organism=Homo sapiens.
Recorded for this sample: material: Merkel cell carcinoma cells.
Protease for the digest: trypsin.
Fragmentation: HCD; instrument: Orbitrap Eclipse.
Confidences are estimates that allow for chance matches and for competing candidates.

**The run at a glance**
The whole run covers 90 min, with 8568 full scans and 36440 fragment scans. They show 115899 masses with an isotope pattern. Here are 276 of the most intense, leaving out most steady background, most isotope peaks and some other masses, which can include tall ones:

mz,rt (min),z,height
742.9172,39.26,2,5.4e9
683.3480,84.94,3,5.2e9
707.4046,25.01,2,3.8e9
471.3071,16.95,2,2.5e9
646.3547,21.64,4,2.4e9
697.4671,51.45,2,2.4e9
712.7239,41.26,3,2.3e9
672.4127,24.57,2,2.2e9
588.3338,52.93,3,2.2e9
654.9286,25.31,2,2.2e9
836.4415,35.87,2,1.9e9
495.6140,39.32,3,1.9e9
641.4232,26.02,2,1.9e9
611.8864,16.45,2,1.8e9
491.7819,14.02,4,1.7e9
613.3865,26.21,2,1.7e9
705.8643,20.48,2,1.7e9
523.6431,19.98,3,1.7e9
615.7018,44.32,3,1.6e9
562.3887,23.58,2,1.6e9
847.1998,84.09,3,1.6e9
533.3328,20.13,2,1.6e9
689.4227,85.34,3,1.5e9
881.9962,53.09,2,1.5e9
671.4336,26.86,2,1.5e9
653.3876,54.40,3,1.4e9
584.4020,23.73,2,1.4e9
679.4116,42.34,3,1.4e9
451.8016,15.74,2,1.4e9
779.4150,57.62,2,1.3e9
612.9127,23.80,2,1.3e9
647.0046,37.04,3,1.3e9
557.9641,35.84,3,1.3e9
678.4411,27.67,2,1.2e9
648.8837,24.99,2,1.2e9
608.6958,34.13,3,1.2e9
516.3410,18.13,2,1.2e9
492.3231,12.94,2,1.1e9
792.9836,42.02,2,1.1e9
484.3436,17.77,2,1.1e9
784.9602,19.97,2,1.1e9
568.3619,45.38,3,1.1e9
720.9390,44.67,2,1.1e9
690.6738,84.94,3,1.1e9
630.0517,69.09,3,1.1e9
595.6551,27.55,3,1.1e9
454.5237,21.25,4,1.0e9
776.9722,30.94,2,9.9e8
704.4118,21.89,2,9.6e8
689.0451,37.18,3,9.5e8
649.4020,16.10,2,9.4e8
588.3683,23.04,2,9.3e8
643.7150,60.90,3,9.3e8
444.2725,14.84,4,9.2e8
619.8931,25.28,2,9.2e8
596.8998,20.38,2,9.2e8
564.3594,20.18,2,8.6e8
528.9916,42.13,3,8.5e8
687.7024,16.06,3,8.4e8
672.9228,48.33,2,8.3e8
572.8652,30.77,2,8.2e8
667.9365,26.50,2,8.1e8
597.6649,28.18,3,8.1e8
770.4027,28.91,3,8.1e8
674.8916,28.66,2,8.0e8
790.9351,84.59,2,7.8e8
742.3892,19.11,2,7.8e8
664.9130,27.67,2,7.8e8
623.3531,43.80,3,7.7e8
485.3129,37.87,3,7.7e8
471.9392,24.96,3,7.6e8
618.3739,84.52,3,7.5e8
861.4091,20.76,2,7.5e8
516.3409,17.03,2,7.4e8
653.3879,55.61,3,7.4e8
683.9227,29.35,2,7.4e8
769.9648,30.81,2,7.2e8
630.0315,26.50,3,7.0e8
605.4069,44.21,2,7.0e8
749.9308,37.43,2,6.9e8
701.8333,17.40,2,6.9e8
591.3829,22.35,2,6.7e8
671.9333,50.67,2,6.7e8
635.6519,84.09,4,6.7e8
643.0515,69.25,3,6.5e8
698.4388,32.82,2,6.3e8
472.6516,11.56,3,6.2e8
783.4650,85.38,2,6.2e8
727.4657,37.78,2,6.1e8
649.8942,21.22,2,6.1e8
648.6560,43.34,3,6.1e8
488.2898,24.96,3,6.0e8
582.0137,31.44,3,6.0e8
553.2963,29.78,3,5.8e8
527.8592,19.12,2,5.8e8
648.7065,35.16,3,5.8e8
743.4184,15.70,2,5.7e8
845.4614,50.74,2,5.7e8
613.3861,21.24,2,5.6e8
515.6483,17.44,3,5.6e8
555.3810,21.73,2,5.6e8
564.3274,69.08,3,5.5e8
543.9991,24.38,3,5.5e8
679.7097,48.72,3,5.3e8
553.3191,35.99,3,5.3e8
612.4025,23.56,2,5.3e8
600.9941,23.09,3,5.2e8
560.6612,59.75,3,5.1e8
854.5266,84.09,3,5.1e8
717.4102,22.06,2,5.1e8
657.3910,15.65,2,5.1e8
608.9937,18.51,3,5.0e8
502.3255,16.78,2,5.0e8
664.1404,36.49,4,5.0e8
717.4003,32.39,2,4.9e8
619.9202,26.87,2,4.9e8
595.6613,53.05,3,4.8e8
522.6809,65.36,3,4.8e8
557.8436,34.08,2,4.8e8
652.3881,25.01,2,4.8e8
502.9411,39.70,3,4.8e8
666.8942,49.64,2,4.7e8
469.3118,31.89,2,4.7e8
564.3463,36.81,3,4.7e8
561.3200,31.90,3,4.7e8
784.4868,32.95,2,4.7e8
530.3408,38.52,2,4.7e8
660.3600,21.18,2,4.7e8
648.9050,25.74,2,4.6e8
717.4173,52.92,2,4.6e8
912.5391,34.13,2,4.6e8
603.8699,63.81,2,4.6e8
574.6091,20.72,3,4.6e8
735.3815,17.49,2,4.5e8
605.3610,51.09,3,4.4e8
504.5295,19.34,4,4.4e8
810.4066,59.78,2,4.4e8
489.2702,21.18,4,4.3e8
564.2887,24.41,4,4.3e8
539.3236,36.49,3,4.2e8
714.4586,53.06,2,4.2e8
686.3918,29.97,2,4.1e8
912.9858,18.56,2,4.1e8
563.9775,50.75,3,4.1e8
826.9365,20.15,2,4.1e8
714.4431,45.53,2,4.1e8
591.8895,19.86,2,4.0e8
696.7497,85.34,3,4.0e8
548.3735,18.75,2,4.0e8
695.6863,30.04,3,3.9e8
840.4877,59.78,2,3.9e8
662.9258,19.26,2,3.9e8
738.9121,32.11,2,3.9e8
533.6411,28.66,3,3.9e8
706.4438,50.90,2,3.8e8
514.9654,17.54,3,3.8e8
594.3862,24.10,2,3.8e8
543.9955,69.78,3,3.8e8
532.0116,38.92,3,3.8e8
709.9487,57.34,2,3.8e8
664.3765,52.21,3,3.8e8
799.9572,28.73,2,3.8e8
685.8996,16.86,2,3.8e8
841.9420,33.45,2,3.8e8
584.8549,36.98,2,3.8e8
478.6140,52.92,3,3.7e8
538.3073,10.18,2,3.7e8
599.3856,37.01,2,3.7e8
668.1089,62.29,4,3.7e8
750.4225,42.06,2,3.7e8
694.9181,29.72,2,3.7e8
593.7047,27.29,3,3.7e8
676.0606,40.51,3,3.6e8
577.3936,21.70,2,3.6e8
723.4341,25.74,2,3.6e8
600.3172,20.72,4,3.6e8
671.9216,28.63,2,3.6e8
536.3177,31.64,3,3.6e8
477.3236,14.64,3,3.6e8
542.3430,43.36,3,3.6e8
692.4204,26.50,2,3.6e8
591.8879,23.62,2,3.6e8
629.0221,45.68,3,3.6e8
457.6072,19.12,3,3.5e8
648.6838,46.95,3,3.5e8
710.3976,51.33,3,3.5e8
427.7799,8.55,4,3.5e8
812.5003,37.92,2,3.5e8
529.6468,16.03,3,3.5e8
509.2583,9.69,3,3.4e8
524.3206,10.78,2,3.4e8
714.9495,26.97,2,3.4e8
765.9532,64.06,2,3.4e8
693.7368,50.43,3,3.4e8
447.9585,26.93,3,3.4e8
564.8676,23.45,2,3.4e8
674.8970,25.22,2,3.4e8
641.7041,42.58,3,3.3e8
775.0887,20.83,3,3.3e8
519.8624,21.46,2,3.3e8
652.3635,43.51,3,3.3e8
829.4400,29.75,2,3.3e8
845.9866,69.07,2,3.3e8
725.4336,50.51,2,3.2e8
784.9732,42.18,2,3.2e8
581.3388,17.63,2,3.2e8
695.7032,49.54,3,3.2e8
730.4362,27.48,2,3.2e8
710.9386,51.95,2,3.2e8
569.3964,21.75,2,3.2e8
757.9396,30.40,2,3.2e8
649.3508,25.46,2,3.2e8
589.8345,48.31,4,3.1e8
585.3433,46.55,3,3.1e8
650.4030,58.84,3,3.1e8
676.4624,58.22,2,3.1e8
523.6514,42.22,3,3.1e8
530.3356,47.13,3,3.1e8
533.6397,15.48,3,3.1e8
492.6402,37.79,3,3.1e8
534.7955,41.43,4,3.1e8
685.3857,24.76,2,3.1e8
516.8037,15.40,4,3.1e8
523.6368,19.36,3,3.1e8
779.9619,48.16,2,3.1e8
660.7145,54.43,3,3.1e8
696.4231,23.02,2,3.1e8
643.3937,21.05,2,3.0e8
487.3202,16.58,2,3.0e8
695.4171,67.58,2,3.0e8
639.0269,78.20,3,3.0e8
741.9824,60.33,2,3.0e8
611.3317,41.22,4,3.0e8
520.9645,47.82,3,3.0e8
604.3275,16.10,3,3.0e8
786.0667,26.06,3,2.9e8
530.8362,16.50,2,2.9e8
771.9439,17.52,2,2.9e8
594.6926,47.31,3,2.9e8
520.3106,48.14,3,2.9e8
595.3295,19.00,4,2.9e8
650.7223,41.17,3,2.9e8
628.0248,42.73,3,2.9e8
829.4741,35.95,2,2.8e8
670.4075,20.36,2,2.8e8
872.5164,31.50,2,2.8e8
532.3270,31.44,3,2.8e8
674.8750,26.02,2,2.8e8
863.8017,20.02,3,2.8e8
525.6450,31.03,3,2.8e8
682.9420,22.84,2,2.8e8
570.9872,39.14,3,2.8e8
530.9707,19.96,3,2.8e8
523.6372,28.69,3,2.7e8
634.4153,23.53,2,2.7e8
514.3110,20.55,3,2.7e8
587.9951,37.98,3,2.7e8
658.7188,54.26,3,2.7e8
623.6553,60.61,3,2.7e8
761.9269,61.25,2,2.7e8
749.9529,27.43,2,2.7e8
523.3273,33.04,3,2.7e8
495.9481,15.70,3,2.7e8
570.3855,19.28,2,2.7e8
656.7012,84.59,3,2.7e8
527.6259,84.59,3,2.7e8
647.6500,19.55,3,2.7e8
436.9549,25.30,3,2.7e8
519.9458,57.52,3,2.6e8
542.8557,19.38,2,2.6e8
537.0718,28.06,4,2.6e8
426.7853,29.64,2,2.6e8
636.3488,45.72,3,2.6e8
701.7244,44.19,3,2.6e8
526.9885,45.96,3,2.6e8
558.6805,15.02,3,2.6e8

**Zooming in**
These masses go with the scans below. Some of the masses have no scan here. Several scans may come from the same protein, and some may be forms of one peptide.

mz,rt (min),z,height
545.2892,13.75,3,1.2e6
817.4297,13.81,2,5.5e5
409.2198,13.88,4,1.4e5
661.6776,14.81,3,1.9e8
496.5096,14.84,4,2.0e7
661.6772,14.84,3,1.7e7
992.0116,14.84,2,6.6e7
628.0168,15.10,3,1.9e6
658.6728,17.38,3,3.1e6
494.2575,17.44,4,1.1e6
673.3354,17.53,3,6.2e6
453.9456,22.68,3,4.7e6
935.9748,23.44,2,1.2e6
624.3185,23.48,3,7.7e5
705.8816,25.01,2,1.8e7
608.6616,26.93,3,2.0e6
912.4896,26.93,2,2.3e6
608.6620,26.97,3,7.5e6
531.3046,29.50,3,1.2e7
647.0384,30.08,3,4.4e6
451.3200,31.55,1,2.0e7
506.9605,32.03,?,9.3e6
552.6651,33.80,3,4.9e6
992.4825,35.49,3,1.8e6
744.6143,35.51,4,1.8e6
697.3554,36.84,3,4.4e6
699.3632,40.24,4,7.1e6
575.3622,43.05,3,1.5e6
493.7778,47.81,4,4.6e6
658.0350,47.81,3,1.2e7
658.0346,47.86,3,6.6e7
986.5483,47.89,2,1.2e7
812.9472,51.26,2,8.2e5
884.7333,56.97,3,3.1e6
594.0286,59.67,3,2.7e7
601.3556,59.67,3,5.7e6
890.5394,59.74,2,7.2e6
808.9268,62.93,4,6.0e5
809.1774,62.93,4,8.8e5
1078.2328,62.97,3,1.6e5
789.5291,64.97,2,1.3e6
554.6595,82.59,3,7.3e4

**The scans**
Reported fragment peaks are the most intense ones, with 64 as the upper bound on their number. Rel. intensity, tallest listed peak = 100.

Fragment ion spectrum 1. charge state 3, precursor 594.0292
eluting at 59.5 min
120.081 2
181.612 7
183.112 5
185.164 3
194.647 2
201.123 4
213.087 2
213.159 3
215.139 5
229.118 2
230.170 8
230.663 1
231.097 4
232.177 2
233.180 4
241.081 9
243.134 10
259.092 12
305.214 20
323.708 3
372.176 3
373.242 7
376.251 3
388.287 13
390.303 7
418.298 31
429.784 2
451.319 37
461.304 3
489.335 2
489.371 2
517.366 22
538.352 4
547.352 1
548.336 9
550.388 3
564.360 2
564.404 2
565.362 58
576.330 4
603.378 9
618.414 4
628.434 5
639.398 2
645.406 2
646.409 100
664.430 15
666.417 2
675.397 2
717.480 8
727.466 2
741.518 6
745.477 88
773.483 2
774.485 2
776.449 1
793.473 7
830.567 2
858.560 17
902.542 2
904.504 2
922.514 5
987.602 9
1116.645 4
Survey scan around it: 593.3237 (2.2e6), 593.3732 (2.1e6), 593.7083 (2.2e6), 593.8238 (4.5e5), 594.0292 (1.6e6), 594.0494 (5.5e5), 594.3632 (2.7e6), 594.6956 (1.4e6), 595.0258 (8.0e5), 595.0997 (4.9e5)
What each peak is: 451.32 y1 +K[TMTpro], 565.36 y2 +N, 664.43 y3 +V, 793.47 y4 +E, 922.51 y5 +E, 418.30 b1 +[TMTpro]-L, 517.37 b2 +V, 646.41 b3 +E, 745.48 b4 +V, 858.56 b5 +I, 987.60 b6 +E, 1116.65 b7 +E, 547.35 y2-H2O, 548.34 y2-NH3, 776.45 y4-NH3, 904.50 y5-H2O, 727.47 b4-H2O, 390.30 a1, 489.37 a2, 618.41 a3, 717.48 a4, 830.57 a5, 185.16 int VI-CO, 201.12 int VE-CO, 213.16 int VI, 215.14 int IE-CO, 229.12 int VE, 231.10 int EE-CO, 241.08 int EE-H2O, 243.13 int IE, 259.09 int EE, 372.18 int IEE, 305.21 cleaved tag
Candidate: [TMTpro]-LVEVIEEVNK[TMTpro] 99%

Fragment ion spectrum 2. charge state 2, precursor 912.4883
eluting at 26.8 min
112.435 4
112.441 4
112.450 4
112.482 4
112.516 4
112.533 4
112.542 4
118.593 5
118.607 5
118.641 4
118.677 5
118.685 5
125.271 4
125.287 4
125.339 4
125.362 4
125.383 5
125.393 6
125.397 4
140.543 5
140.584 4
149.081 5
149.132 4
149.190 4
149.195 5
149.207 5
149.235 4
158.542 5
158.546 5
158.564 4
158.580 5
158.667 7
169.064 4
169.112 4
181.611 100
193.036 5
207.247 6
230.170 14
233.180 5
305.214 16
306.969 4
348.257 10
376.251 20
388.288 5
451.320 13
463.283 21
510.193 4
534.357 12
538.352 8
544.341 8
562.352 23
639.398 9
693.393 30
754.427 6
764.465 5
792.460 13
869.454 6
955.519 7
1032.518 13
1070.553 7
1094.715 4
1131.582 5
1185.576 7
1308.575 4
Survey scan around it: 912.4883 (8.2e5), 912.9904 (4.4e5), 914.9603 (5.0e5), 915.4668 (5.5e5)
What each peak is: 451.32 y1 +K[TMTpro], 538.35 y2 +S, 639.40 y3 +T, 754.43 y4 +D, 869.45 y5 +D, 1032.52 y6 +Y, 1131.58 y7 +V, 376.25 b1 +[TMTpro]-A, 463.28 b2 +S, 562.35 b3 +V, 693.39 b4 +M, 792.46 b5 +V, 955.52 b6 +Y, 1070.55 b7 +D, 1185.58 b8 +D, 544.34 b3-H2O, 348.26 a1, 534.36 a3, 764.47 a5, 305.21 cleaved tag
Candidate: [TMTpro]-ASVMVYDDTSK[TMTpro] 99%

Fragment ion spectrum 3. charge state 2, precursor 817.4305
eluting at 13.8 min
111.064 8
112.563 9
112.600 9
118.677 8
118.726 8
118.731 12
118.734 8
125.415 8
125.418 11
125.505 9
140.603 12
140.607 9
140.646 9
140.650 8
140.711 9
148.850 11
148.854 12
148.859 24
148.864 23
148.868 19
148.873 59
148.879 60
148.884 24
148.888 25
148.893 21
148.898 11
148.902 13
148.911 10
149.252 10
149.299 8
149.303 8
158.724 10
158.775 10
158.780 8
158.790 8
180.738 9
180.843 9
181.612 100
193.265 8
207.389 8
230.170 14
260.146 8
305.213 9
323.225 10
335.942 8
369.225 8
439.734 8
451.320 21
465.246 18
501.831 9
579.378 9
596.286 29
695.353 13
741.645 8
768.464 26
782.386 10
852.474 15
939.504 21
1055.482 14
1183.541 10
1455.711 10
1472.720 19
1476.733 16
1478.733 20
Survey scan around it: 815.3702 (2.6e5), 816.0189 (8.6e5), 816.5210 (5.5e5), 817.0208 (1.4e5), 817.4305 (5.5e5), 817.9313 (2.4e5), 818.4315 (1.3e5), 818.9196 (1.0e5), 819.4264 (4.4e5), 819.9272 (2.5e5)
What each peak is: 451.32 y1 +K[TMTpro], 579.38 y2 +Q, 852.47 y5 +GSE, 939.50 y6 +S, 465.25 b1 +[TMTpro]-C[Carbamidomethyl], 596.29 b2 +M, 695.35 b3 +V, 782.39 b4 +S, 1055.48 b7 +GSE, 1183.54 b8 +Q, 305.21 cleaved tag
Candidate: [TMTpro]-C[Carbamidomethyl]MVSGSEQK[TMTpro] 99%

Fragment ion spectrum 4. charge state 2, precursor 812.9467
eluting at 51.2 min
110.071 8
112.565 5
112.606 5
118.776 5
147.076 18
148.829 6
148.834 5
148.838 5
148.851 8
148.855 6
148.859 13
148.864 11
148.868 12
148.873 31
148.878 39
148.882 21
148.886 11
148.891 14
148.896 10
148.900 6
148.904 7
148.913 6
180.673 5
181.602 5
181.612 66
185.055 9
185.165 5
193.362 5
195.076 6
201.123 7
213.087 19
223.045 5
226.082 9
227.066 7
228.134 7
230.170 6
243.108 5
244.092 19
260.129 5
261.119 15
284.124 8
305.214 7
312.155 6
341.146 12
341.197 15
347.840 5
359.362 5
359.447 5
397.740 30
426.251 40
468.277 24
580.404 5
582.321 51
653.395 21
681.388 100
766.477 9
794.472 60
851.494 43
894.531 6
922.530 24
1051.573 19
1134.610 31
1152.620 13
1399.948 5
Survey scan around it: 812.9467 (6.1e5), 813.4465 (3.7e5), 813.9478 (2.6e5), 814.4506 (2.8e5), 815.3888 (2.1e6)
What each peak is: 147.08 y1 +Q, 261.12 y2 +N, 468.28 b1 +[TMTpro]-Y, 582.32 b2 +N, 681.39 b3 +V, 794.47 b4 +L, 851.49 b5 +G, 922.53 b6 +A, 1051.57 b7 +E, 1152.62 b8 +T, 243.11 y2-H2O, 244.09 y2-NH3, 1134.61 b8-H2O, 653.40 a3, 766.48 a4, 894.53 a6, 201.12 int TV, 228.13 int LN, 305.21 cleaved tag
Candidate: [TMTpro]-YNVLGAETVLNQ 99%

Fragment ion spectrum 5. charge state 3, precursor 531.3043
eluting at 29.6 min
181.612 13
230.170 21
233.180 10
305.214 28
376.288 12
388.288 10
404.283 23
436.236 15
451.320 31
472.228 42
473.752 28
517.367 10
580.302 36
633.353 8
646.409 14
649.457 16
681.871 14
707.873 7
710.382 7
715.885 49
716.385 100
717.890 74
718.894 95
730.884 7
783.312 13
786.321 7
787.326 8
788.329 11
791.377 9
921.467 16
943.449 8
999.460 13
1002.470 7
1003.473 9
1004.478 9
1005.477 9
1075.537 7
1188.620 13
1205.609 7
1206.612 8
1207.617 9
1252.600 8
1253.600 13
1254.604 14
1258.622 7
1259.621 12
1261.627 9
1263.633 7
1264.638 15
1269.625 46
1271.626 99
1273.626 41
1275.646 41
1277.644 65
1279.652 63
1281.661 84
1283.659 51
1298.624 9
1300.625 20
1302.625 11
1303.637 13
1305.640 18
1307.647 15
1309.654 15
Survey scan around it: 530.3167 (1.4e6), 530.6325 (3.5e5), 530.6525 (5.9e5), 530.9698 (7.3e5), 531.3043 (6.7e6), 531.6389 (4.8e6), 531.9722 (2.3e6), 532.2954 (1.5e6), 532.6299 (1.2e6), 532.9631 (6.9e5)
What each peak is: 451.32 y1 +K[TMTpro], 649.46 y3 +VV, 473.75 y5++ +C[Carbamidomethyl]D[Cation:Na], 1075.54 y6 +E, 1188.62 y7 +I, 404.28 b1 +[TMTpro]-V, 517.37 b2 +I, 646.41 b3 +E, 943.45 b5 +C[Carbamidomethyl]D[Cation:Na], 376.29 a1, 305.21 cleaved tag
Candidate: [TMTpro]-VIEC[Carbamidomethyl]DVVK[TMTpro] with a sodium ion in place of a proton (+21.982 Da); the site is not settled 40%; or something else 60%

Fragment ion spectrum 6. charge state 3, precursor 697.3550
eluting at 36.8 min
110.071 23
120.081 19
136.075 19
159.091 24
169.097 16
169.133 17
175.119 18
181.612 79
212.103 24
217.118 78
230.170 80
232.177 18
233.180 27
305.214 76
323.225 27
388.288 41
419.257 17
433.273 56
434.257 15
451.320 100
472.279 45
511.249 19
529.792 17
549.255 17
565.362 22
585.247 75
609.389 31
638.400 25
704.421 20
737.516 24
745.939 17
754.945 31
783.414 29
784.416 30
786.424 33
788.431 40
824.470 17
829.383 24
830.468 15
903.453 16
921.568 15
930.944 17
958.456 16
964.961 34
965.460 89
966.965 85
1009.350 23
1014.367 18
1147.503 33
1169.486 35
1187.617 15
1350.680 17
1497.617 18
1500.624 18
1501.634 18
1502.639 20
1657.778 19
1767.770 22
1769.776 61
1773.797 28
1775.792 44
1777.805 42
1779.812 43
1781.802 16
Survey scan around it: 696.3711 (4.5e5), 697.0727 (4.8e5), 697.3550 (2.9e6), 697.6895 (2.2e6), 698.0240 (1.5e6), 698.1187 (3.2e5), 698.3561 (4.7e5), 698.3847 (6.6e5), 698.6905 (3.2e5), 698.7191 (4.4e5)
What each peak is: 451.32 y1 +K[TMTpro], 609.39 y3 +GT, 921.57 y6 +IAQ, 529.79 y7++ +D[Cation:Na], 1187.62 y8 +E, 1350.68 y9 +Y, 1657.78 y11 +C[Carbamidomethyl]F, 433.27 b1 +[TMTpro]-Q, 1169.49 b6, 120.08 F immonium, 136.08 Y immonium, 305.21 cleaved tag
Candidate: [TMTpro]-QC[Carbamidomethyl]FYEDIAQGTK[TMTpro] and a sodium ion in place of a proton (+21.982 Da), position not fixed by the fragments 90%

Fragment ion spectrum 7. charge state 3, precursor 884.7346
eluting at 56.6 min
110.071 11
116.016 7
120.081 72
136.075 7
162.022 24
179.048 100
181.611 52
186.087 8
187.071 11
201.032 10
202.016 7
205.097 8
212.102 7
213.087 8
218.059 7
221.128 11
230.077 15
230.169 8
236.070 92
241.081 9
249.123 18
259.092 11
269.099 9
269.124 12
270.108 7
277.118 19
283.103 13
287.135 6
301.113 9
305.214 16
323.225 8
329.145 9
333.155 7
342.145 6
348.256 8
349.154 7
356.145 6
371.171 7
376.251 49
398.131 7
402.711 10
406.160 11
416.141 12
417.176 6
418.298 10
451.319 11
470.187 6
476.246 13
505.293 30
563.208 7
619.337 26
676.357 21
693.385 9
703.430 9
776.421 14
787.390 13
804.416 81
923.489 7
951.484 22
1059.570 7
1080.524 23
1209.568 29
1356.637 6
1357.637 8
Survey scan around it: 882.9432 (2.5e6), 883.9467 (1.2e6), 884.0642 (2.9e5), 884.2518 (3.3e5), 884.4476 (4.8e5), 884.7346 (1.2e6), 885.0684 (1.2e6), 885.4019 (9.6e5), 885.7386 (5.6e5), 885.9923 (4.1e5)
What each peak is: 179.05 y1 +C[Carbamidomethyl], 236.07 y2 +G, 349.15 y3 +I, 376.25 b1 +[TMTpro]-A, 505.29 b2 +E, 619.34 b3 +N, 676.36 b4 +G, 804.42 b5 +Q, 951.48 b6 +F, 1080.52 b7 +E, 1209.57 b8 +E, 1356.64 b9 +F, 218.06 y2-H2O, 787.39 b5-NH3, 348.26 a1, 776.42 a5, 923.49 a6, 186.09 int GQ, 187.07 int GE, 205.10 int FG, 221.13 int TF-CO, 230.08 int ND, 241.08 int EE-H2O, 249.12 int TF, 259.09 int EE, 269.12 int GQT-H2O, 277.12 int FE, 283.10 int ENG-H2O, 287.14 int GQT, 301.11 int ENG, 329.15 int NDV, 333.16 int GQF, 406.16 int FEE, 416.14 int GEND, 120.08 F immonium, 305.21 cleaved tag, 1357.64 b9 M+1
Candidate: [TMTpro]-AENGQFEEFGQTFGENDVIGC[Carbamidomethyl] 99%

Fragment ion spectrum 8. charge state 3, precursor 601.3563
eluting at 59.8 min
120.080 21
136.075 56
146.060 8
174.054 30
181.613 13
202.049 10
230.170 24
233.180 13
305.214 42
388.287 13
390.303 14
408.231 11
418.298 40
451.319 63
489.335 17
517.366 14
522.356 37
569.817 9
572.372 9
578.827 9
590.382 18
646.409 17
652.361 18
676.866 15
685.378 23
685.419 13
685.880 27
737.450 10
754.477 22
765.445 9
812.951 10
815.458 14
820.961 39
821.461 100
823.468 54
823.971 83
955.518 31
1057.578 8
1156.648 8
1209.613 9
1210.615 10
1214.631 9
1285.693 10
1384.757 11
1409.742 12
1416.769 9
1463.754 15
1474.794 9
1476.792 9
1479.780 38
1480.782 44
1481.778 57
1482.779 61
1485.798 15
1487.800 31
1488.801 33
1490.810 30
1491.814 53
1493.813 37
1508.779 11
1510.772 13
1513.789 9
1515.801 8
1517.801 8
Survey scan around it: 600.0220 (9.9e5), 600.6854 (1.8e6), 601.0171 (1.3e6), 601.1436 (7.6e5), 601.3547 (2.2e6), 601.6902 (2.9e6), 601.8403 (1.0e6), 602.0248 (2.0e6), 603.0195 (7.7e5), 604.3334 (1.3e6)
What each peak is: 451.32 y1 +K[TMTpro], 815.46 y4 +E[Cation:Na]VN, 408.23 y4++, 1057.58 y6 +IE, 1156.65 y7 +V, 578.83 y7++, 1285.69 y8 +E, 1384.76 y9 +V, 418.30 b1 +[TMTpro]-L, 517.37 b2 +V, 646.41 b3 +E, 390.30 a1, 305.21 cleaved tag
Candidate: [TMTpro]-LVEVIEEVNK[TMTpro] with a sodium ion in place of a proton (+21.982 Da); the site is not settled 40%; or something else 60%

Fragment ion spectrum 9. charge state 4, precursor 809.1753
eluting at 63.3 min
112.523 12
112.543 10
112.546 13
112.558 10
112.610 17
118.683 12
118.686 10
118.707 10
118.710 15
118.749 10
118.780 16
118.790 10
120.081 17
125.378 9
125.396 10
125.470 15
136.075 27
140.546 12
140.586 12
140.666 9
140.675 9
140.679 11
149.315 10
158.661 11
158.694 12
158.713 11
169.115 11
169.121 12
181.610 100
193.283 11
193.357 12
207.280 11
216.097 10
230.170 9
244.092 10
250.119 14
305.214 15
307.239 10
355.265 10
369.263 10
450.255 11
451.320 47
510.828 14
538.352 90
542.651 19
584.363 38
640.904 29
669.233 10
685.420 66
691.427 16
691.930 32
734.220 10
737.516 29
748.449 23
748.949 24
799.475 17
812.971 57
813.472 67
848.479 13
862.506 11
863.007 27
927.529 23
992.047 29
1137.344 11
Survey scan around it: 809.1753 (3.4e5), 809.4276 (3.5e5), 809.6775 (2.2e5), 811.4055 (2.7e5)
What each peak is: 451.32 y1 +K[TMTpro], 538.35 y2 +S, 685.42 y3 +F, 848.48 y4 +Y, 737.52 b1 +[TMTpro]-K[TMTpro], 369.26 b1++, 510.83 b3++ +PW, 584.36 b4++ +F, 640.90 b5++ +L, 691.43 b6++ +T, 748.45 b7++ +N, 812.97 b8++ +E, 862.51 b9++ +V, 120.08 F immonium, 136.08 Y immonium, 305.21 cleaved tag, 691.93 b6++ M+1, 748.95 b7++ M+1, 813.47 b8++ M+1, 863.01 b9++ M+1
Candidate: [TMTpro]-K[TMTpro]PWFLTNEVEEC[Carbamidomethyl]ENYFSK[TMTpro] isolated at M+1 75%; or something else 25%

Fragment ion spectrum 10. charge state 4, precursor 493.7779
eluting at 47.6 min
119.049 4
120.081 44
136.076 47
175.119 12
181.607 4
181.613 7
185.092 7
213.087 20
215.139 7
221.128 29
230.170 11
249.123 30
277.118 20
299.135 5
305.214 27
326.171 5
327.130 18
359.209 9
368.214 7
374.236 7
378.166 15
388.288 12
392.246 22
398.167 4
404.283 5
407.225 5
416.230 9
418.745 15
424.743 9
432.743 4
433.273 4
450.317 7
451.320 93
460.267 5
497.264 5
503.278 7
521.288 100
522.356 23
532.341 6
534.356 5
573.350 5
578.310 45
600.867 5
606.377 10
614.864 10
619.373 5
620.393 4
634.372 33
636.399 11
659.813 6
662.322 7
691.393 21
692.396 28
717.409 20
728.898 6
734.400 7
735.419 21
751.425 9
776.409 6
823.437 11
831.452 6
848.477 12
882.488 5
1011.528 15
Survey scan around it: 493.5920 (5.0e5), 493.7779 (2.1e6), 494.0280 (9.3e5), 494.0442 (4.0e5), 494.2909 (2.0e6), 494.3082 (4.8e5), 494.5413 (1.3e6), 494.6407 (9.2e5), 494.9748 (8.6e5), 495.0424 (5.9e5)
What each peak is: 451.32 y1 +K[TMTpro], 522.36 y2 +A, 636.40 y3 +N, 751.43 y4 +D, 848.48 y5 +P, 424.74 y5++, 392.25 b1 +[TMTpro]-S, 521.29 b2 +E, 634.37 b3 +I, 735.42 b4 +T, 882.49 b5 +F, 1011.53 b6 +E, 619.37 y3-NH3, 734.40 y4-NH3, 831.45 y5-NH3, 416.23 y5-NH3++, 503.28 b2-H2O, 717.41 b4-H2O, 606.38 a3, 185.09 int PD-CO, 213.09 int PD, 215.14 int IT, 221.13 int TF-CO, 249.12 int TF, 277.12 int FE, 326.17 int LPD, 327.13 int PDN, 378.17 int TFE, 398.17 int PDNA, 120.08 F immonium, 305.21 cleaved tag
Candidate: [TMTpro]-SEITFELPDNAK[TMTpro] 99%

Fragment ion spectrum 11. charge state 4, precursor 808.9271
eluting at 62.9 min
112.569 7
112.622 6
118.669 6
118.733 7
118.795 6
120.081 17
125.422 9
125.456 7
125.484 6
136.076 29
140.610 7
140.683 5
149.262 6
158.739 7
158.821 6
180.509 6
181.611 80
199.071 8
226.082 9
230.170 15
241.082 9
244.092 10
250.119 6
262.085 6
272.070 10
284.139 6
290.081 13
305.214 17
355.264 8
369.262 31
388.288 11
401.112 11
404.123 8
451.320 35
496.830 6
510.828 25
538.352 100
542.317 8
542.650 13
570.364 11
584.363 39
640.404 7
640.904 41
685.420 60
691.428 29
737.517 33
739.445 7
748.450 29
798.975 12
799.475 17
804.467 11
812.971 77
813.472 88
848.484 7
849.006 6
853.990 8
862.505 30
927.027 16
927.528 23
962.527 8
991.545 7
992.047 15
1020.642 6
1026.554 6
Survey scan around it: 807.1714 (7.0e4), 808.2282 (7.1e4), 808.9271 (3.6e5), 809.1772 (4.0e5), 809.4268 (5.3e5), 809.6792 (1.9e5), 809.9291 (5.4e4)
What each peak is: 451.32 y1 +K[TMTpro], 538.35 y2 +S, 685.42 y3 +F, 848.48 y4 +Y, 962.53 y5 +N, 737.52 b1 +[TMTpro]-K[TMTpro], 369.26 b1++, 1020.64 b3 +PW, 510.83 b3++, 584.36 b4++ +F, 640.90 b5++ +L, 691.43 b6++ +T, 748.45 b7++ +N, 812.97 b8++ +E, 862.51 b9++ +V, 927.03 b10++ +E, 991.55 b11++ +E, 739.45 b7-H2O++, 853.99 b9-NH3++, 226.08 int NE-H2O, 244.09 int NE, 262.09 int EC[Carbamidomethyl]-CO, 272.07 int EC[Carbamidomethyl]-H2O, 284.14 int PW, 290.08 int EC[Carbamidomethyl], 404.12 int C[Carbamidomethyl]EN, 120.08 F immonium, 136.08 Y immonium, 305.21 cleaved tag, 813.47 b8++ M+1, 927.53 b10++ M+1, 992.05 b11++ M+1
Candidate: [TMTpro]-K[TMTpro]PWFLTNEVEEC[Carbamidomethyl]ENYFSK[TMTpro] 99%

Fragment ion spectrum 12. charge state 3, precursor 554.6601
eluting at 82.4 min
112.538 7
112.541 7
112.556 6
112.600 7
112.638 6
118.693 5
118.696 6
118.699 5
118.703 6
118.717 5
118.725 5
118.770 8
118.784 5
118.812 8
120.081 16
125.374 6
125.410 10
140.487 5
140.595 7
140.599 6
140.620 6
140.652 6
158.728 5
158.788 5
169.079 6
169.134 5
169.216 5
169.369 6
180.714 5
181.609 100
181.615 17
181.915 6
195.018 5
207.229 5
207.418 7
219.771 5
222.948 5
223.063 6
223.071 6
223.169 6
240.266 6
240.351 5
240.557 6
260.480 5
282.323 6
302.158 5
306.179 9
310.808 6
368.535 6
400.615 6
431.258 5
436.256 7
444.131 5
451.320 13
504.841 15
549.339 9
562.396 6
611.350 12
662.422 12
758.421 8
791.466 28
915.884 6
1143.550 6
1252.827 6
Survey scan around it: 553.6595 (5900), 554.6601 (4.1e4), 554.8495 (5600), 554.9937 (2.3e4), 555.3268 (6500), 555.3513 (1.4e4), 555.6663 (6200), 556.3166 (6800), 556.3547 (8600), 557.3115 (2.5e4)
What each peak is: 451.32 y1 +K[TMTpro], 611.35 y2 +C[Carbamidomethyl], 306.18 y2++, 758.42 y3 +F, 436.26 b1 +[TMTpro]-M, 549.34 b2 +L, 662.42 b3 +L, 791.47 b4 +E, 120.08 F immonium
Candidate: [TMTpro]-MLLELFC[Carbamidomethyl]K[TMTpro] 99%

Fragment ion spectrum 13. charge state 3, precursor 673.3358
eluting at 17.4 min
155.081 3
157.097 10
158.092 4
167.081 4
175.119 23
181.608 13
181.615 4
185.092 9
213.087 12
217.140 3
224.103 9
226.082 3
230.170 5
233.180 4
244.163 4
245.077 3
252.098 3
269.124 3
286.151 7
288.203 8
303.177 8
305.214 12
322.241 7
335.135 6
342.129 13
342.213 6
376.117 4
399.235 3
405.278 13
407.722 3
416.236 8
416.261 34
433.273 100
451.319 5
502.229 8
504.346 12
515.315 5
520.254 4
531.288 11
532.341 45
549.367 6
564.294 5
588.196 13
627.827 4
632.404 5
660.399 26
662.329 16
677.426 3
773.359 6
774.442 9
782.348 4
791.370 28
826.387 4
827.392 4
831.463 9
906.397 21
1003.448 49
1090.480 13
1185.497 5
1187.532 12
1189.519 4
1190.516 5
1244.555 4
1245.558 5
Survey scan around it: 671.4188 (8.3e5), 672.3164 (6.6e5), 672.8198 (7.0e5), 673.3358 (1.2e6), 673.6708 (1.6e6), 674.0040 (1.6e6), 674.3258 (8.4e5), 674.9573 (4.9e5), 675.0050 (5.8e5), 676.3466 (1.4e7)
What each peak is: 175.12 y1 +R, 303.18 y2 +Q, 416.26 y3 +I, 531.29 y4 +D, 662.33 y5 +M, 791.37 y6 +E, 906.40 y7 +D, 1003.45 y8 +P, 502.23 y8++, 1090.48 y9 +S, 1187.53 y10 +P, 1244.56 y11 +G, 433.27 b1 +[TMTpro]-Q, 532.34 b2 +V, 660.40 b3 +Q, 774.44 b4 +N, 831.46 b5 +G, 158.09 y1-NH3, 286.15 y2-NH3, 399.24 y3-NH3, 773.36 y6-H2O, 515.32 b2-NH3, 405.28 a1, 504.35 a2, 632.40 a3, 155.08 int GP, 157.10 int PS-CO, 167.08 int PS-H2O, 185.09 int PS, 213.09 int PD, 245.08 int DE, 269.12 int NGP, 342.13 int PDE, 376.12 int DEM, 588.20 int PDEMD, 305.21 cleaved tag, 1245.56 y11 M+1
Candidate: [TMTpro]-QVQNGPSPDEMDIQR 99%

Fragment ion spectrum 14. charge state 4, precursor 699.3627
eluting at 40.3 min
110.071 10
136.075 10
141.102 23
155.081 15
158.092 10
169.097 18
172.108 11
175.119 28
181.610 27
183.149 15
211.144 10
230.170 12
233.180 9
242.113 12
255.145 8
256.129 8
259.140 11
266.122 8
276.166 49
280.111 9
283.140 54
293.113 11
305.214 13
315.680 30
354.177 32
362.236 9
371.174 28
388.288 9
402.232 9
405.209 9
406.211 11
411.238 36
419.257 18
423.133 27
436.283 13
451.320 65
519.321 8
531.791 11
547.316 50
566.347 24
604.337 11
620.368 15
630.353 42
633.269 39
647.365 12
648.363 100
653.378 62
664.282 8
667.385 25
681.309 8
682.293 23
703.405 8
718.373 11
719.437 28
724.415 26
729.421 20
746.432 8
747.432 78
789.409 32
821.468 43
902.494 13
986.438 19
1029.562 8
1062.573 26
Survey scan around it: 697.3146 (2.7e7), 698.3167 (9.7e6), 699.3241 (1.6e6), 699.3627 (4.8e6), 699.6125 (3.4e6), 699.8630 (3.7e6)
What each peak is: 451.32 y1 +K[TMTpro], 566.35 y2 +D, 653.38 y3 +S, 724.42 y4 +A, 821.47 y5 +P, 411.24 y5++, 1062.57 y8 +PGS, 531.79 y8++, 362.24 b1 +[TMTpro]-G, 419.26 b2 +G, 547.32 b3 +Q, 648.36 b4 +T, 747.43 b5 +V, 1029.56 b8 +PGQ, 402.23 y5-H2O++, 630.35 b4-H2O, 729.42 b5-H2O, 519.32 a3, 620.37 a4, 719.44 a5, 141.10 int AP-CO, 155.08 int PG, 169.10 int AP, 183.15 int PL-CO, 211.14 int PL, 242.11 int PGS, 256.13 int SPA, 283.14 int PGQ, 354.18 int PGQA, 371.17 int PLC[Carbamidomethyl], 423.13 int C[Carbamidomethyl]FD, 633.27 int PLC[Carbamidomethyl]FD, 305.21 cleaved tag
Candidate: [TMTpro]-GGQTVPGQAPLC[Carbamidomethyl]FDPGSPASDK[TMTpro] 99%

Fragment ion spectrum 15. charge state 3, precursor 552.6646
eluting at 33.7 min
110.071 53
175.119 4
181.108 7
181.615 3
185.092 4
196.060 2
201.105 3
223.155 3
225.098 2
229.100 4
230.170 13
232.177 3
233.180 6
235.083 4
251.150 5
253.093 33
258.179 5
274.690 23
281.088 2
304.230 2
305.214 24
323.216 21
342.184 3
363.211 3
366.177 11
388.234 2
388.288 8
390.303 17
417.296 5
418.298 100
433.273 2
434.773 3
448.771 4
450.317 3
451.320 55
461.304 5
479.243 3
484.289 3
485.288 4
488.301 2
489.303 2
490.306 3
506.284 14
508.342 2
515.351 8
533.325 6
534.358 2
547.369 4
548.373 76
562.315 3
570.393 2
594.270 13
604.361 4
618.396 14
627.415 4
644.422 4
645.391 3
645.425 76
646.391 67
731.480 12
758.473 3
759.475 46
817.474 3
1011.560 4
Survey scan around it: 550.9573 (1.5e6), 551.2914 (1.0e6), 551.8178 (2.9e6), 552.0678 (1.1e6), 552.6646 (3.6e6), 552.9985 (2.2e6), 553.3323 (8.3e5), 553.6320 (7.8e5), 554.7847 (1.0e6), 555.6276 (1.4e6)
What each peak is: 451.32 y1 +K[TMTpro], 548.37 y2 +P, 274.69 y2++, 645.43 y3 +P, 323.22 y3++, 418.30 b1 +[TMTpro]-L, 515.35 b2 +P, 646.39 b3 +M, 759.48 b4 +L, 448.77 b5++ +H, 1011.56 b6 +D, 506.28 b6++, 627.42 y3-H2O, 562.32 y7-H2O++, 390.30 a1, 618.40 a3, 731.48 a4, 201.11 int PM-CO, 223.16 int LH-CO, 225.10 int HD-CO, 229.10 int PM, 251.15 int LH, 253.09 int HD, 342.18 int PML, 366.18 int LHD, 479.24 int PMLH, 594.27 int PMLHD, 110.07 H immonium, 305.21 cleaved tag
Candidate: [TMTpro]-LPMLHDPPK[TMTpro] 99%

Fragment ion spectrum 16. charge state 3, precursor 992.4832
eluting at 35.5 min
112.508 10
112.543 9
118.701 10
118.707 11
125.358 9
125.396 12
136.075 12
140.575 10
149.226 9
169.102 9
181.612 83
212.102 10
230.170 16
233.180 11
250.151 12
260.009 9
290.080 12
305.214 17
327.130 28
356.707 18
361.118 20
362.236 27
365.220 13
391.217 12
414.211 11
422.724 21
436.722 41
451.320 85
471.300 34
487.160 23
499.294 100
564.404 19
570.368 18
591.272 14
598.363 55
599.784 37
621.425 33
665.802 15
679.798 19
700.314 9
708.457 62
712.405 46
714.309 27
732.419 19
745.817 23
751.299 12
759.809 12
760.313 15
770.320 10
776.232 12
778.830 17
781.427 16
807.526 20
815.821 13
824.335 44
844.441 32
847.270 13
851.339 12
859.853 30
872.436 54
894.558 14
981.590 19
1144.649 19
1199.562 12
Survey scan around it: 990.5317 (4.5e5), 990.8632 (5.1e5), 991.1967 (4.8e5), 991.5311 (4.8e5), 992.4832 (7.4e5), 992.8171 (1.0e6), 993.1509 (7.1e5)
What each peak is: 451.32 y1 +K[TMTpro], 564.40 y2 +L, 621.43 y3 +G, 708.46 y4 +S, 807.53 y5 +V, 894.56 y6 +S, 981.59 y7 +S, 1144.65 y8 +Y, 362.24 b1 +[TMTpro]-G, 499.29 b2 +H, 250.15 b2++, 598.36 b3 +V, 712.41 b4 +N, 356.71 b4++, 872.44 b5 +C[Carbamidomethyl], 436.72 b5++, 599.78 b8++ +PND, 679.80 b9++ +C[Carbamidomethyl], 759.81 b10++ +C[Carbamidomethyl], 824.34 b11++ +E, 859.85 b12++ +A, 591.27 b8-NH3++, 751.30 b10-NH3++, 815.82 b11-NH3++, 851.34 b12-NH3++, 471.30 a2, 570.37 a3, 844.44 a5, 212.10 int PN, 290.08 int C[Carbamidomethyl]E, 327.13 int PND, 361.12 int C[Carbamidomethyl]EA, 487.16 int C[Carbamidomethyl]PND, 776.23 int PNDC[Carbamidomethyl]C[Carbamidomethyl]E, 136.08 Y immonium, 305.21 cleaved tag, 760.31 b10++ M+1
Candidate: [TMTpro]-GHVNC[Carbamidomethyl]PNDC[Carbamidomethyl]C[Carbamidomethyl]EAIYSSVSGLK[TMTpro] 99%

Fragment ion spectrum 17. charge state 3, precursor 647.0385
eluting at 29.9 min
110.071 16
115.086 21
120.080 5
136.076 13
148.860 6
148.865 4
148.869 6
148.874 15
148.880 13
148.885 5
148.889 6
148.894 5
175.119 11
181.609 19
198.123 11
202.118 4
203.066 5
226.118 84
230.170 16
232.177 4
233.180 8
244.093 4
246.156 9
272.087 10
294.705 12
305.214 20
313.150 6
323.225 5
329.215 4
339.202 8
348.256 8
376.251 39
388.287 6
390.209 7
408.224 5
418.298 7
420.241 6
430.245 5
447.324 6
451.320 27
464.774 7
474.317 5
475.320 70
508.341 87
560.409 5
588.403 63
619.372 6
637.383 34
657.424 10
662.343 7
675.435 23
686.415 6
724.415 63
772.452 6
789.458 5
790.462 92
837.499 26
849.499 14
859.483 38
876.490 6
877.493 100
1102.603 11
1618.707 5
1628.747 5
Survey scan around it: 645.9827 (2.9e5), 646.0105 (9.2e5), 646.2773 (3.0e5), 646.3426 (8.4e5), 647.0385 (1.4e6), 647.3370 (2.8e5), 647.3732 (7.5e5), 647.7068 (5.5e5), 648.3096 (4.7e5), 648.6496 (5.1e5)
What each peak is: 451.32 y1 +K[TMTpro], 508.34 y2 +G, 637.38 y3 +E, 724.42 y4 +S, 837.50 y5 +L, 376.25 b1 +[TMTpro]-A, 475.32 b2 +V, 588.40 b3 +L, 675.44 b4 +S, 790.46 b5 +D, 877.49 b6 +S, 1102.60 b8 +PQ, 619.37 y3-H2O, 657.42 b4-H2O, 772.45 b5-H2O, 859.48 b6-H2O, 348.26 a1, 447.32 a2, 560.41 a3, 849.50 a6, 198.12 int PQ-CO, 203.07 int SD, 226.12 int PQ, 313.15 int SPQ, 339.20 int PQL, 305.21 cleaved tag
Candidate: [TMTpro]-AVLSDSPQLSEGK[TMTpro] 99%

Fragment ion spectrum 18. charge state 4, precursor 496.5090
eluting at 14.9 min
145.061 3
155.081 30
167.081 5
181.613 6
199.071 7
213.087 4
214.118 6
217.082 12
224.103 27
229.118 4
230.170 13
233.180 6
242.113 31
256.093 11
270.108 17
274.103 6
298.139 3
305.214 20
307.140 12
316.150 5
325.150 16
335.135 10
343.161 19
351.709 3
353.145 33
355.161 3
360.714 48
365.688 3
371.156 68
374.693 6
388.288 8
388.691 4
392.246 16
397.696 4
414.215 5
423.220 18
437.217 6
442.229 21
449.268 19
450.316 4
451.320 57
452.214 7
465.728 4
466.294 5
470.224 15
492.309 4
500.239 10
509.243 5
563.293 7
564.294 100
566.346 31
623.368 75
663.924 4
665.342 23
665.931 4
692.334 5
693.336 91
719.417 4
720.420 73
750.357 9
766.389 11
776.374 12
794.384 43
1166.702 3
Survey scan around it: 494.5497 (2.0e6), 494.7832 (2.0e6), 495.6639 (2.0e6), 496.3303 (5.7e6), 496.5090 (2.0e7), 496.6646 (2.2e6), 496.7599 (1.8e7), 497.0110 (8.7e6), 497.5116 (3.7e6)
What each peak is: 451.32 y1 +K[TMTpro], 566.35 y2 +D, 623.37 y3 +G, 720.42 y4 +P, 360.71 y4++, 392.25 b1 +[TMTpro]-S, 449.27 b2 +G, 564.29 b3 +D, 693.34 b4 +E, 794.38 b5 +T, 351.71 y4-H2O++, 776.37 b5-H2O, 665.34 a4, 766.39 a5, 145.06 int GS, 155.08 int PG, 199.07 int SE-H2O, 217.08 int SE, 224.10 int PGS-H2O, 229.12 int EV, 242.11 int PGS, 256.09 int GSE-H2O, 270.11 int PGD, 274.10 int GSE, 298.14 int SEV-H2O, 316.15 int SEV, 343.16 int TPGS, 371.16 int PGSE, 470.22 int PGSEV, 305.21 cleaved tag
Candidate: [TMTpro]-SGDETPGSEVPGDK[TMTpro] 99%

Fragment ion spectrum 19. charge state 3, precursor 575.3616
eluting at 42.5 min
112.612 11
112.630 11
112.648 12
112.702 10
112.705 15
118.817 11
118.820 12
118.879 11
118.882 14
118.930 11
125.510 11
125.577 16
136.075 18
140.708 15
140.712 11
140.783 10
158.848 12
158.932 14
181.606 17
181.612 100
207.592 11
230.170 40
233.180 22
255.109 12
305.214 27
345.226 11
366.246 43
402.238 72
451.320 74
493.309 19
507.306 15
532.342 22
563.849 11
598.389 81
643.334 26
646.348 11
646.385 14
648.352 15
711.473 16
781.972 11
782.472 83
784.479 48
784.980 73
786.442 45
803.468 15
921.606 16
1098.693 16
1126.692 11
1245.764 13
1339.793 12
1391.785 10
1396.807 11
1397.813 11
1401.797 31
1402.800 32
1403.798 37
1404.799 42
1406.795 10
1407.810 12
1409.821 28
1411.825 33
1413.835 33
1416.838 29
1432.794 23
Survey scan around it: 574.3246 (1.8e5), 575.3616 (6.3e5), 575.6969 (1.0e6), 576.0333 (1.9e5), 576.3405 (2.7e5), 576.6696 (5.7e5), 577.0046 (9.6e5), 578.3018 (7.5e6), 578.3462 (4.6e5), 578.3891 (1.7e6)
What each peak is: 451.32 y1 +K[TMTpro], 598.39 y2 +F, 711.47 y3 +I, 921.61 y5 +PL, 532.34 b3 +[TMTpro]-GGL, 803.47 b5 +RD, 402.24 b5++, 507.31 b7++ +PL, 1126.69 b8 +I, 563.85 b8++, 786.44 b5-NH3, 1098.69 a8, 305.21 cleaved tag
Candidate: [TMTpro]-GGLRDPLIFK[TMTpro] 99%

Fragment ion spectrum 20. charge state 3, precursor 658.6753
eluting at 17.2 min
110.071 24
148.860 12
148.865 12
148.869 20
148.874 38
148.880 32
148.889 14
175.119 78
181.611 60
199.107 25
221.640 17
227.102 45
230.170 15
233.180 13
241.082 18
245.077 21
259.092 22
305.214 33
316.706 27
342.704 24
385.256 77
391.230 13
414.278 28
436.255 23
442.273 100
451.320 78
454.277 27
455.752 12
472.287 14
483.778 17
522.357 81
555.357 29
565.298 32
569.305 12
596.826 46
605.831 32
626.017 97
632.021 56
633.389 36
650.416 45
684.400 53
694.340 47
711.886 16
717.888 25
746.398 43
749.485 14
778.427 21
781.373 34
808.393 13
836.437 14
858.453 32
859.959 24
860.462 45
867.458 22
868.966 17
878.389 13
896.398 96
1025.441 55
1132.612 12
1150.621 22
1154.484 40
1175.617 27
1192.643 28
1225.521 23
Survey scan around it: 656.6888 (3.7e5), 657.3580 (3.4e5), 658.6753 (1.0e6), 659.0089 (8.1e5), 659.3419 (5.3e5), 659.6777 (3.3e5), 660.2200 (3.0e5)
What each peak is: 451.32 y1 +K[TMTpro], 522.36 y2 +A, 650.42 y3 +Q, 749.49 y4 +V, 436.26 b1 +[TMTpro]-M, 565.30 b2 +E, 694.34 b3 +E, 781.37 b4 +S, 896.40 b5 +D, 1025.44 b6 +E, 1154.48 b7 +E, 1225.52 b8 +A, 633.39 y3-NH3, 1175.62 y8-H2O, 878.39 b5-H2O, 305.21 cleaved tag
Candidate: [TMTpro]-MEESDEEAVQAK[TMTpro] 90%

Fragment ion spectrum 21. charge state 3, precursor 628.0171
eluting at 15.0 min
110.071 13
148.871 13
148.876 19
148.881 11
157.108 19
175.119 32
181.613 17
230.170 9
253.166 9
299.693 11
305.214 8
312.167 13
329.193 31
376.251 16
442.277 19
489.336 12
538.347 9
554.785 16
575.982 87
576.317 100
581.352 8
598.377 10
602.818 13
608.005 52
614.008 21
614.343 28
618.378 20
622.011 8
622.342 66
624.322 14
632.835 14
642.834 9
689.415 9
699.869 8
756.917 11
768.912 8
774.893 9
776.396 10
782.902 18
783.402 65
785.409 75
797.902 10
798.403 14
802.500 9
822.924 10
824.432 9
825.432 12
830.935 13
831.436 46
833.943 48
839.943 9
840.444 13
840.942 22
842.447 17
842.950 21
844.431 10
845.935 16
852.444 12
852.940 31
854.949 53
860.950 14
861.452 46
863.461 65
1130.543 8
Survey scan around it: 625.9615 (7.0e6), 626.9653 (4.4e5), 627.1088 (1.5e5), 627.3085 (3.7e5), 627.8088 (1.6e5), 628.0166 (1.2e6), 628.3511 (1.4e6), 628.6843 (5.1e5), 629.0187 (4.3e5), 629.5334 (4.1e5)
What each peak is: 175.12 y1 +R, 329.19 y3 +PG, 598.38 y5 +LR, 299.69 y5++, 632.84 y11++, 376.25 b1 +[TMTpro]-A, 489.34 b2 +I, 618.38 b3 +E, 689.42 b4 +A, 802.50 b5 +L, 642.83 b9++, 157.11 y1-H2O, 312.17 y3-NH3, 581.35 y5-NH3, 624.32 y11-NH3++, 768.91 b11-NH3++, 622.01 precursor-H2O+++, 622.34 precursor-NH3+++, 110.07 H immonium, 305.21 cleaved tag
Candidate: [TMTpro]-AIEALHGHELRPGR plus a sodium ion in place of a proton (+21.982 Da), site not determined 90%

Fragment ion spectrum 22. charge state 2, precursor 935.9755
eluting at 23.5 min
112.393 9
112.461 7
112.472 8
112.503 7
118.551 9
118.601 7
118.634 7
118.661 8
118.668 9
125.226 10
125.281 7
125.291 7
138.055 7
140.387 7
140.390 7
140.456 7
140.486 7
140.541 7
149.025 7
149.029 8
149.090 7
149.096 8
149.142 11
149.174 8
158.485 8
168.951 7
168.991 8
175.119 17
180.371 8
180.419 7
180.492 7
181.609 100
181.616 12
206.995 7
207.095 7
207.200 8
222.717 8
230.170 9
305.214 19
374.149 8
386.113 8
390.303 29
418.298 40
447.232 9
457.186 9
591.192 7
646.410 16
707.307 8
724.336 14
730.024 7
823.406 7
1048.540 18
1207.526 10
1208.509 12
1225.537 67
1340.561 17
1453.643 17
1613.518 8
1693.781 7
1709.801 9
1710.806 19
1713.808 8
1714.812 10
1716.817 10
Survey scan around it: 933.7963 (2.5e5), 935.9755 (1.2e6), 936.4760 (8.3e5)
What each peak is: 175.12 y1 +R, 447.23 y4 +SGQ, 724.34 y6 +YN, 823.41 y7 +V, 1225.54 y10 +QC[Carbamidomethyl]N, 1340.56 y11 +D, 1453.64 y12 +L, 418.30 b1 +[TMTpro]-I, 646.41 b3 +LD, 1048.54 b6 +QC[Carbamidomethyl]N, 707.31 y6-NH3, 1207.53 y10-H2O, 1208.51 y10-NH3, 390.30 a1, 374.15 int C[Carbamidomethyl]NV, 305.21 cleaved tag
Candidate: [TMTpro]-ILDQC[Carbamidomethyl]NVYNSGQR 99%

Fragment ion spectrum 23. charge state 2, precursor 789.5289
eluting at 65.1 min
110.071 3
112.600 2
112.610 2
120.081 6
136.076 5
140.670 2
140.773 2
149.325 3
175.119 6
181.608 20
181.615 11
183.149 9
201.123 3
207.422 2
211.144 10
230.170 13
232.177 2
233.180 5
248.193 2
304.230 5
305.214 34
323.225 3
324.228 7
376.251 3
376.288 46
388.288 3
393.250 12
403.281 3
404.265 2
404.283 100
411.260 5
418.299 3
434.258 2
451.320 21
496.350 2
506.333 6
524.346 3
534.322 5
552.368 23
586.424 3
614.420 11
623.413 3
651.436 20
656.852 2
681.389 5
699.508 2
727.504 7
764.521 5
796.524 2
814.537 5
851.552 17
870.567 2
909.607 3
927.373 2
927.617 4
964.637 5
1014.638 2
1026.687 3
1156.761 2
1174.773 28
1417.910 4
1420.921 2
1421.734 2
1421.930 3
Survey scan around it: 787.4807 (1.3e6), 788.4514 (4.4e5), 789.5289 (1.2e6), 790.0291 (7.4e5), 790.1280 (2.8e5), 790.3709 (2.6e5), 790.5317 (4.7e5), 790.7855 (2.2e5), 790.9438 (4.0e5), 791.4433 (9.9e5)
What each peak is: 451.32 y1 +K[TMTpro], 552.37 y2 +T, 651.44 y3 +V, 764.52 y4 +I, 851.55 y5 +S, 964.64 y6 +I, 1174.77 y8 +PL, 404.28 b1 +[TMTpro]-V, 614.42 b3 +PL, 727.50 b4 +I, 814.54 b5 +S, 927.62 b6 +I, 1026.69 b7 +V, 1156.76 y8-H2O, 796.52 b5-H2O, 909.61 b6-H2O, 376.29 a1, 586.42 a3, 699.51 a4, 183.15 int PL-CO, 201.12 int IS, 211.14 int PL, 324.23 int PLI, 411.26 int PLIS, 524.35 int PLISI, 623.41 int PLISIV, 305.21 cleaved tag
Candidate: [TMTpro]-VPLISIVTK[TMTpro] 99%

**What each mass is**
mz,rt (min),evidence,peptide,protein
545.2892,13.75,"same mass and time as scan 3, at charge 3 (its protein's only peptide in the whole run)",[TMTpro]-C[Carbamidomethyl]MVSGSEQK[TMTpro],CMTR1 (rests on one peptide)
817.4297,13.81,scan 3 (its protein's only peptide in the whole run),[TMTpro]-C[Carbamidomethyl]MVSGSEQK[TMTpro],CMTR1 (rests on one peptide)
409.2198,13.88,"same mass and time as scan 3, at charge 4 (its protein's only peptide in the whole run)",[TMTpro]-C[Carbamidomethyl]MVSGSEQK[TMTpro],CMTR1 (rests on one peptide)
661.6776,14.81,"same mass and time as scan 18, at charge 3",[TMTpro]-SGDETPGSEVPGDK[TMTpro],HNRNPUL2
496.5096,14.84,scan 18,[TMTpro]-SGDETPGSEVPGDK[TMTpro],HNRNPUL2
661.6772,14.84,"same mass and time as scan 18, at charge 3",[TMTpro]-SGDETPGSEVPGDK[TMTpro],HNRNPUL2
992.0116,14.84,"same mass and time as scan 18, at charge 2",[TMTpro]-SGDETPGSEVPGDK[TMTpro],HNRNPUL2
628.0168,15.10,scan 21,"[TMTpro]-AIEALHGHELRPGR plus a sodium ion in place of a proton (+21.982 Da), site not determined",RBM14
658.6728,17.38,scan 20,[TMTpro]-MEESDEEAVQAK[TMTpro],KDM2A
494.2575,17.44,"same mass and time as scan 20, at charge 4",[TMTpro]-MEESDEEAVQAK[TMTpro],KDM2A
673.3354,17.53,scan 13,[TMTpro]-QVQNGPSPDEMDIQR,EVL
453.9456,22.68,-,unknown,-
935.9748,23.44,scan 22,[TMTpro]-ILDQC[Carbamidomethyl]NVYNSGQR,HNRNPUL2
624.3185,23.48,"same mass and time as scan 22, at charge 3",[TMTpro]-ILDQC[Carbamidomethyl]NVYNSGQR,HNRNPUL2
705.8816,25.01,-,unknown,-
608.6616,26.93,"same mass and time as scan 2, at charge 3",[TMTpro]-ASVMVYDDTSK[TMTpro],EVL
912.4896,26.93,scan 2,[TMTpro]-ASVMVYDDTSK[TMTpro],EVL
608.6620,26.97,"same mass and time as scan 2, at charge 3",[TMTpro]-ASVMVYDDTSK[TMTpro],EVL
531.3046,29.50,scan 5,[TMTpro]-VIEC[Carbamidomethyl]DVVK[TMTpro] with a sodium ion in place of a proton (+21.982 Da); the site is not settled (only a guess),"RBM14, if the peptide is right"
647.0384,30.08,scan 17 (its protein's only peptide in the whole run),[TMTpro]-AVLSDSPQLSEGK[TMTpro],HAUS6 (rests on one peptide)
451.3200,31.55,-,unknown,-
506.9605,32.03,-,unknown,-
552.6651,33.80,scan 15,[TMTpro]-LPMLHDPPK[TMTpro],ZNF512B
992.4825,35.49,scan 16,[TMTpro]-GHVNC[Carbamidomethyl]PNDC[Carbamidomethyl]C[Carbamidomethyl]EAIYSSVSGLK[TMTpro],ZNF512B
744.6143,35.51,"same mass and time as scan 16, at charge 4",[TMTpro]-GHVNC[Carbamidomethyl]PNDC[Carbamidomethyl]C[Carbamidomethyl]EAIYSSVSGLK[TMTpro],ZNF512B
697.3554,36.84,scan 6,[TMTpro]-QC[Carbamidomethyl]FYEDIAQGTK[TMTpro] with a sodium ion in place of a proton (+21.982 Da); the site is not settled,TMED7 (or a close relative)
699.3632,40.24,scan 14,[TMTpro]-GGQTVPGQAPLC[Carbamidomethyl]FDPGSPASDK[TMTpro],ZNF512B
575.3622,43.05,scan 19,[TMTpro]-GGLRDPLIFK[TMTpro],KDM2A
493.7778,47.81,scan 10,[TMTpro]-SEITFELPDNAK[TMTpro],TMED7 (or a close relative)
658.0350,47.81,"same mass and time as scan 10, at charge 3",[TMTpro]-SEITFELPDNAK[TMTpro],TMED7 (or a close relative)
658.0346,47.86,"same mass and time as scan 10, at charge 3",[TMTpro]-SEITFELPDNAK[TMTpro],TMED7 (or a close relative)
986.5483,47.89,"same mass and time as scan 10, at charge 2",[TMTpro]-SEITFELPDNAK[TMTpro],TMED7 (or a close relative)
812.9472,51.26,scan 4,[TMTpro]-YNVLGAETVLNQ,HNRNPUL2
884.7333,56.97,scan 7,[TMTpro]-AENGQFEEFGQTFGENDVIGC[Carbamidomethyl],HNRNPUL2
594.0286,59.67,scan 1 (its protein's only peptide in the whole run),[TMTpro]-LVEVIEEVNK[TMTpro],SHTN1 (rests on one peptide)
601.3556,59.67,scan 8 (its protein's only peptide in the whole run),[TMTpro]-LVEVIEEVNK[TMTpro] with a sodium ion in place of a proton (+21.982 Da); the site is not settled (only a guess),"SHTN1, if the peptide is right (rests on one peptide)"
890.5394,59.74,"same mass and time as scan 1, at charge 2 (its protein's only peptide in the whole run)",[TMTpro]-LVEVIEEVNK[TMTpro],SHTN1 (rests on one peptide)
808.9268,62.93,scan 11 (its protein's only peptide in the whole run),[TMTpro]-K[TMTpro]PWFLTNEVEEC[Carbamidomethyl]ENYFSK[TMTpro],NUDT12 (rests on one peptide)
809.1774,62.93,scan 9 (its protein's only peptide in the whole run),[TMTpro]-K[TMTpro]PWFLTNEVEEC[Carbamidomethyl]ENYFSK[TMTpro] isolated at M+1 (uncertain),"NUDT12, if the peptide is right (rests on one peptide)"
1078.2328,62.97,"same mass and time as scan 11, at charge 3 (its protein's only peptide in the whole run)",[TMTpro]-K[TMTpro]PWFLTNEVEEC[Carbamidomethyl]ENYFSK[TMTpro],NUDT12 (rests on one peptide)
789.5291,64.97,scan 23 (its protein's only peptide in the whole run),[TMTpro]-VPLISIVTK[TMTpro],CYP2U1 (rests on one peptide)
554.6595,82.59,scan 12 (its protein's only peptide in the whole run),[TMTpro]-MLLELFC[Carbamidomethyl]K[TMTpro],GSTO2 (rests on one peptide)

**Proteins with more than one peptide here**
- Scans 2 and 13: 2 peptides of Ena/VASP-like protein (EVL, Q9UI08). These scans cover residues 11-21 and 124-138 of its 416 residues.
- Scans 4, 7, 18 and 22: 4 peptides of Heterogeneous nuclear ribonucleoprotein U-like protein 2 (HNRNPUL2, Q1KMD3). These scans cover residues 161-174, 343-363, 481-492 and 534-546 of its 747 residues.
- Scans 6 and 10: 2 peptides of Transmembrane emp24 domain-containing protein 7 (TMED7, Q9Y3B3). These scans cover residues 35-58 of its 224 residues. Each could also come from a close relative.
- Scans 14, 15 and 16: 3 peptides of Zinc finger protein 512B (ZNF512B, Q96KM6). These scans cover residues 31-39, 47-68 and 748-768 of its 892 residues.
- Scans 19 and 20: 2 peptides of Lysine-specific demethylase 2A (KDM2A, Q9Y2K7). These scans cover residues 70-79 and 689-700 of its 1162 residues.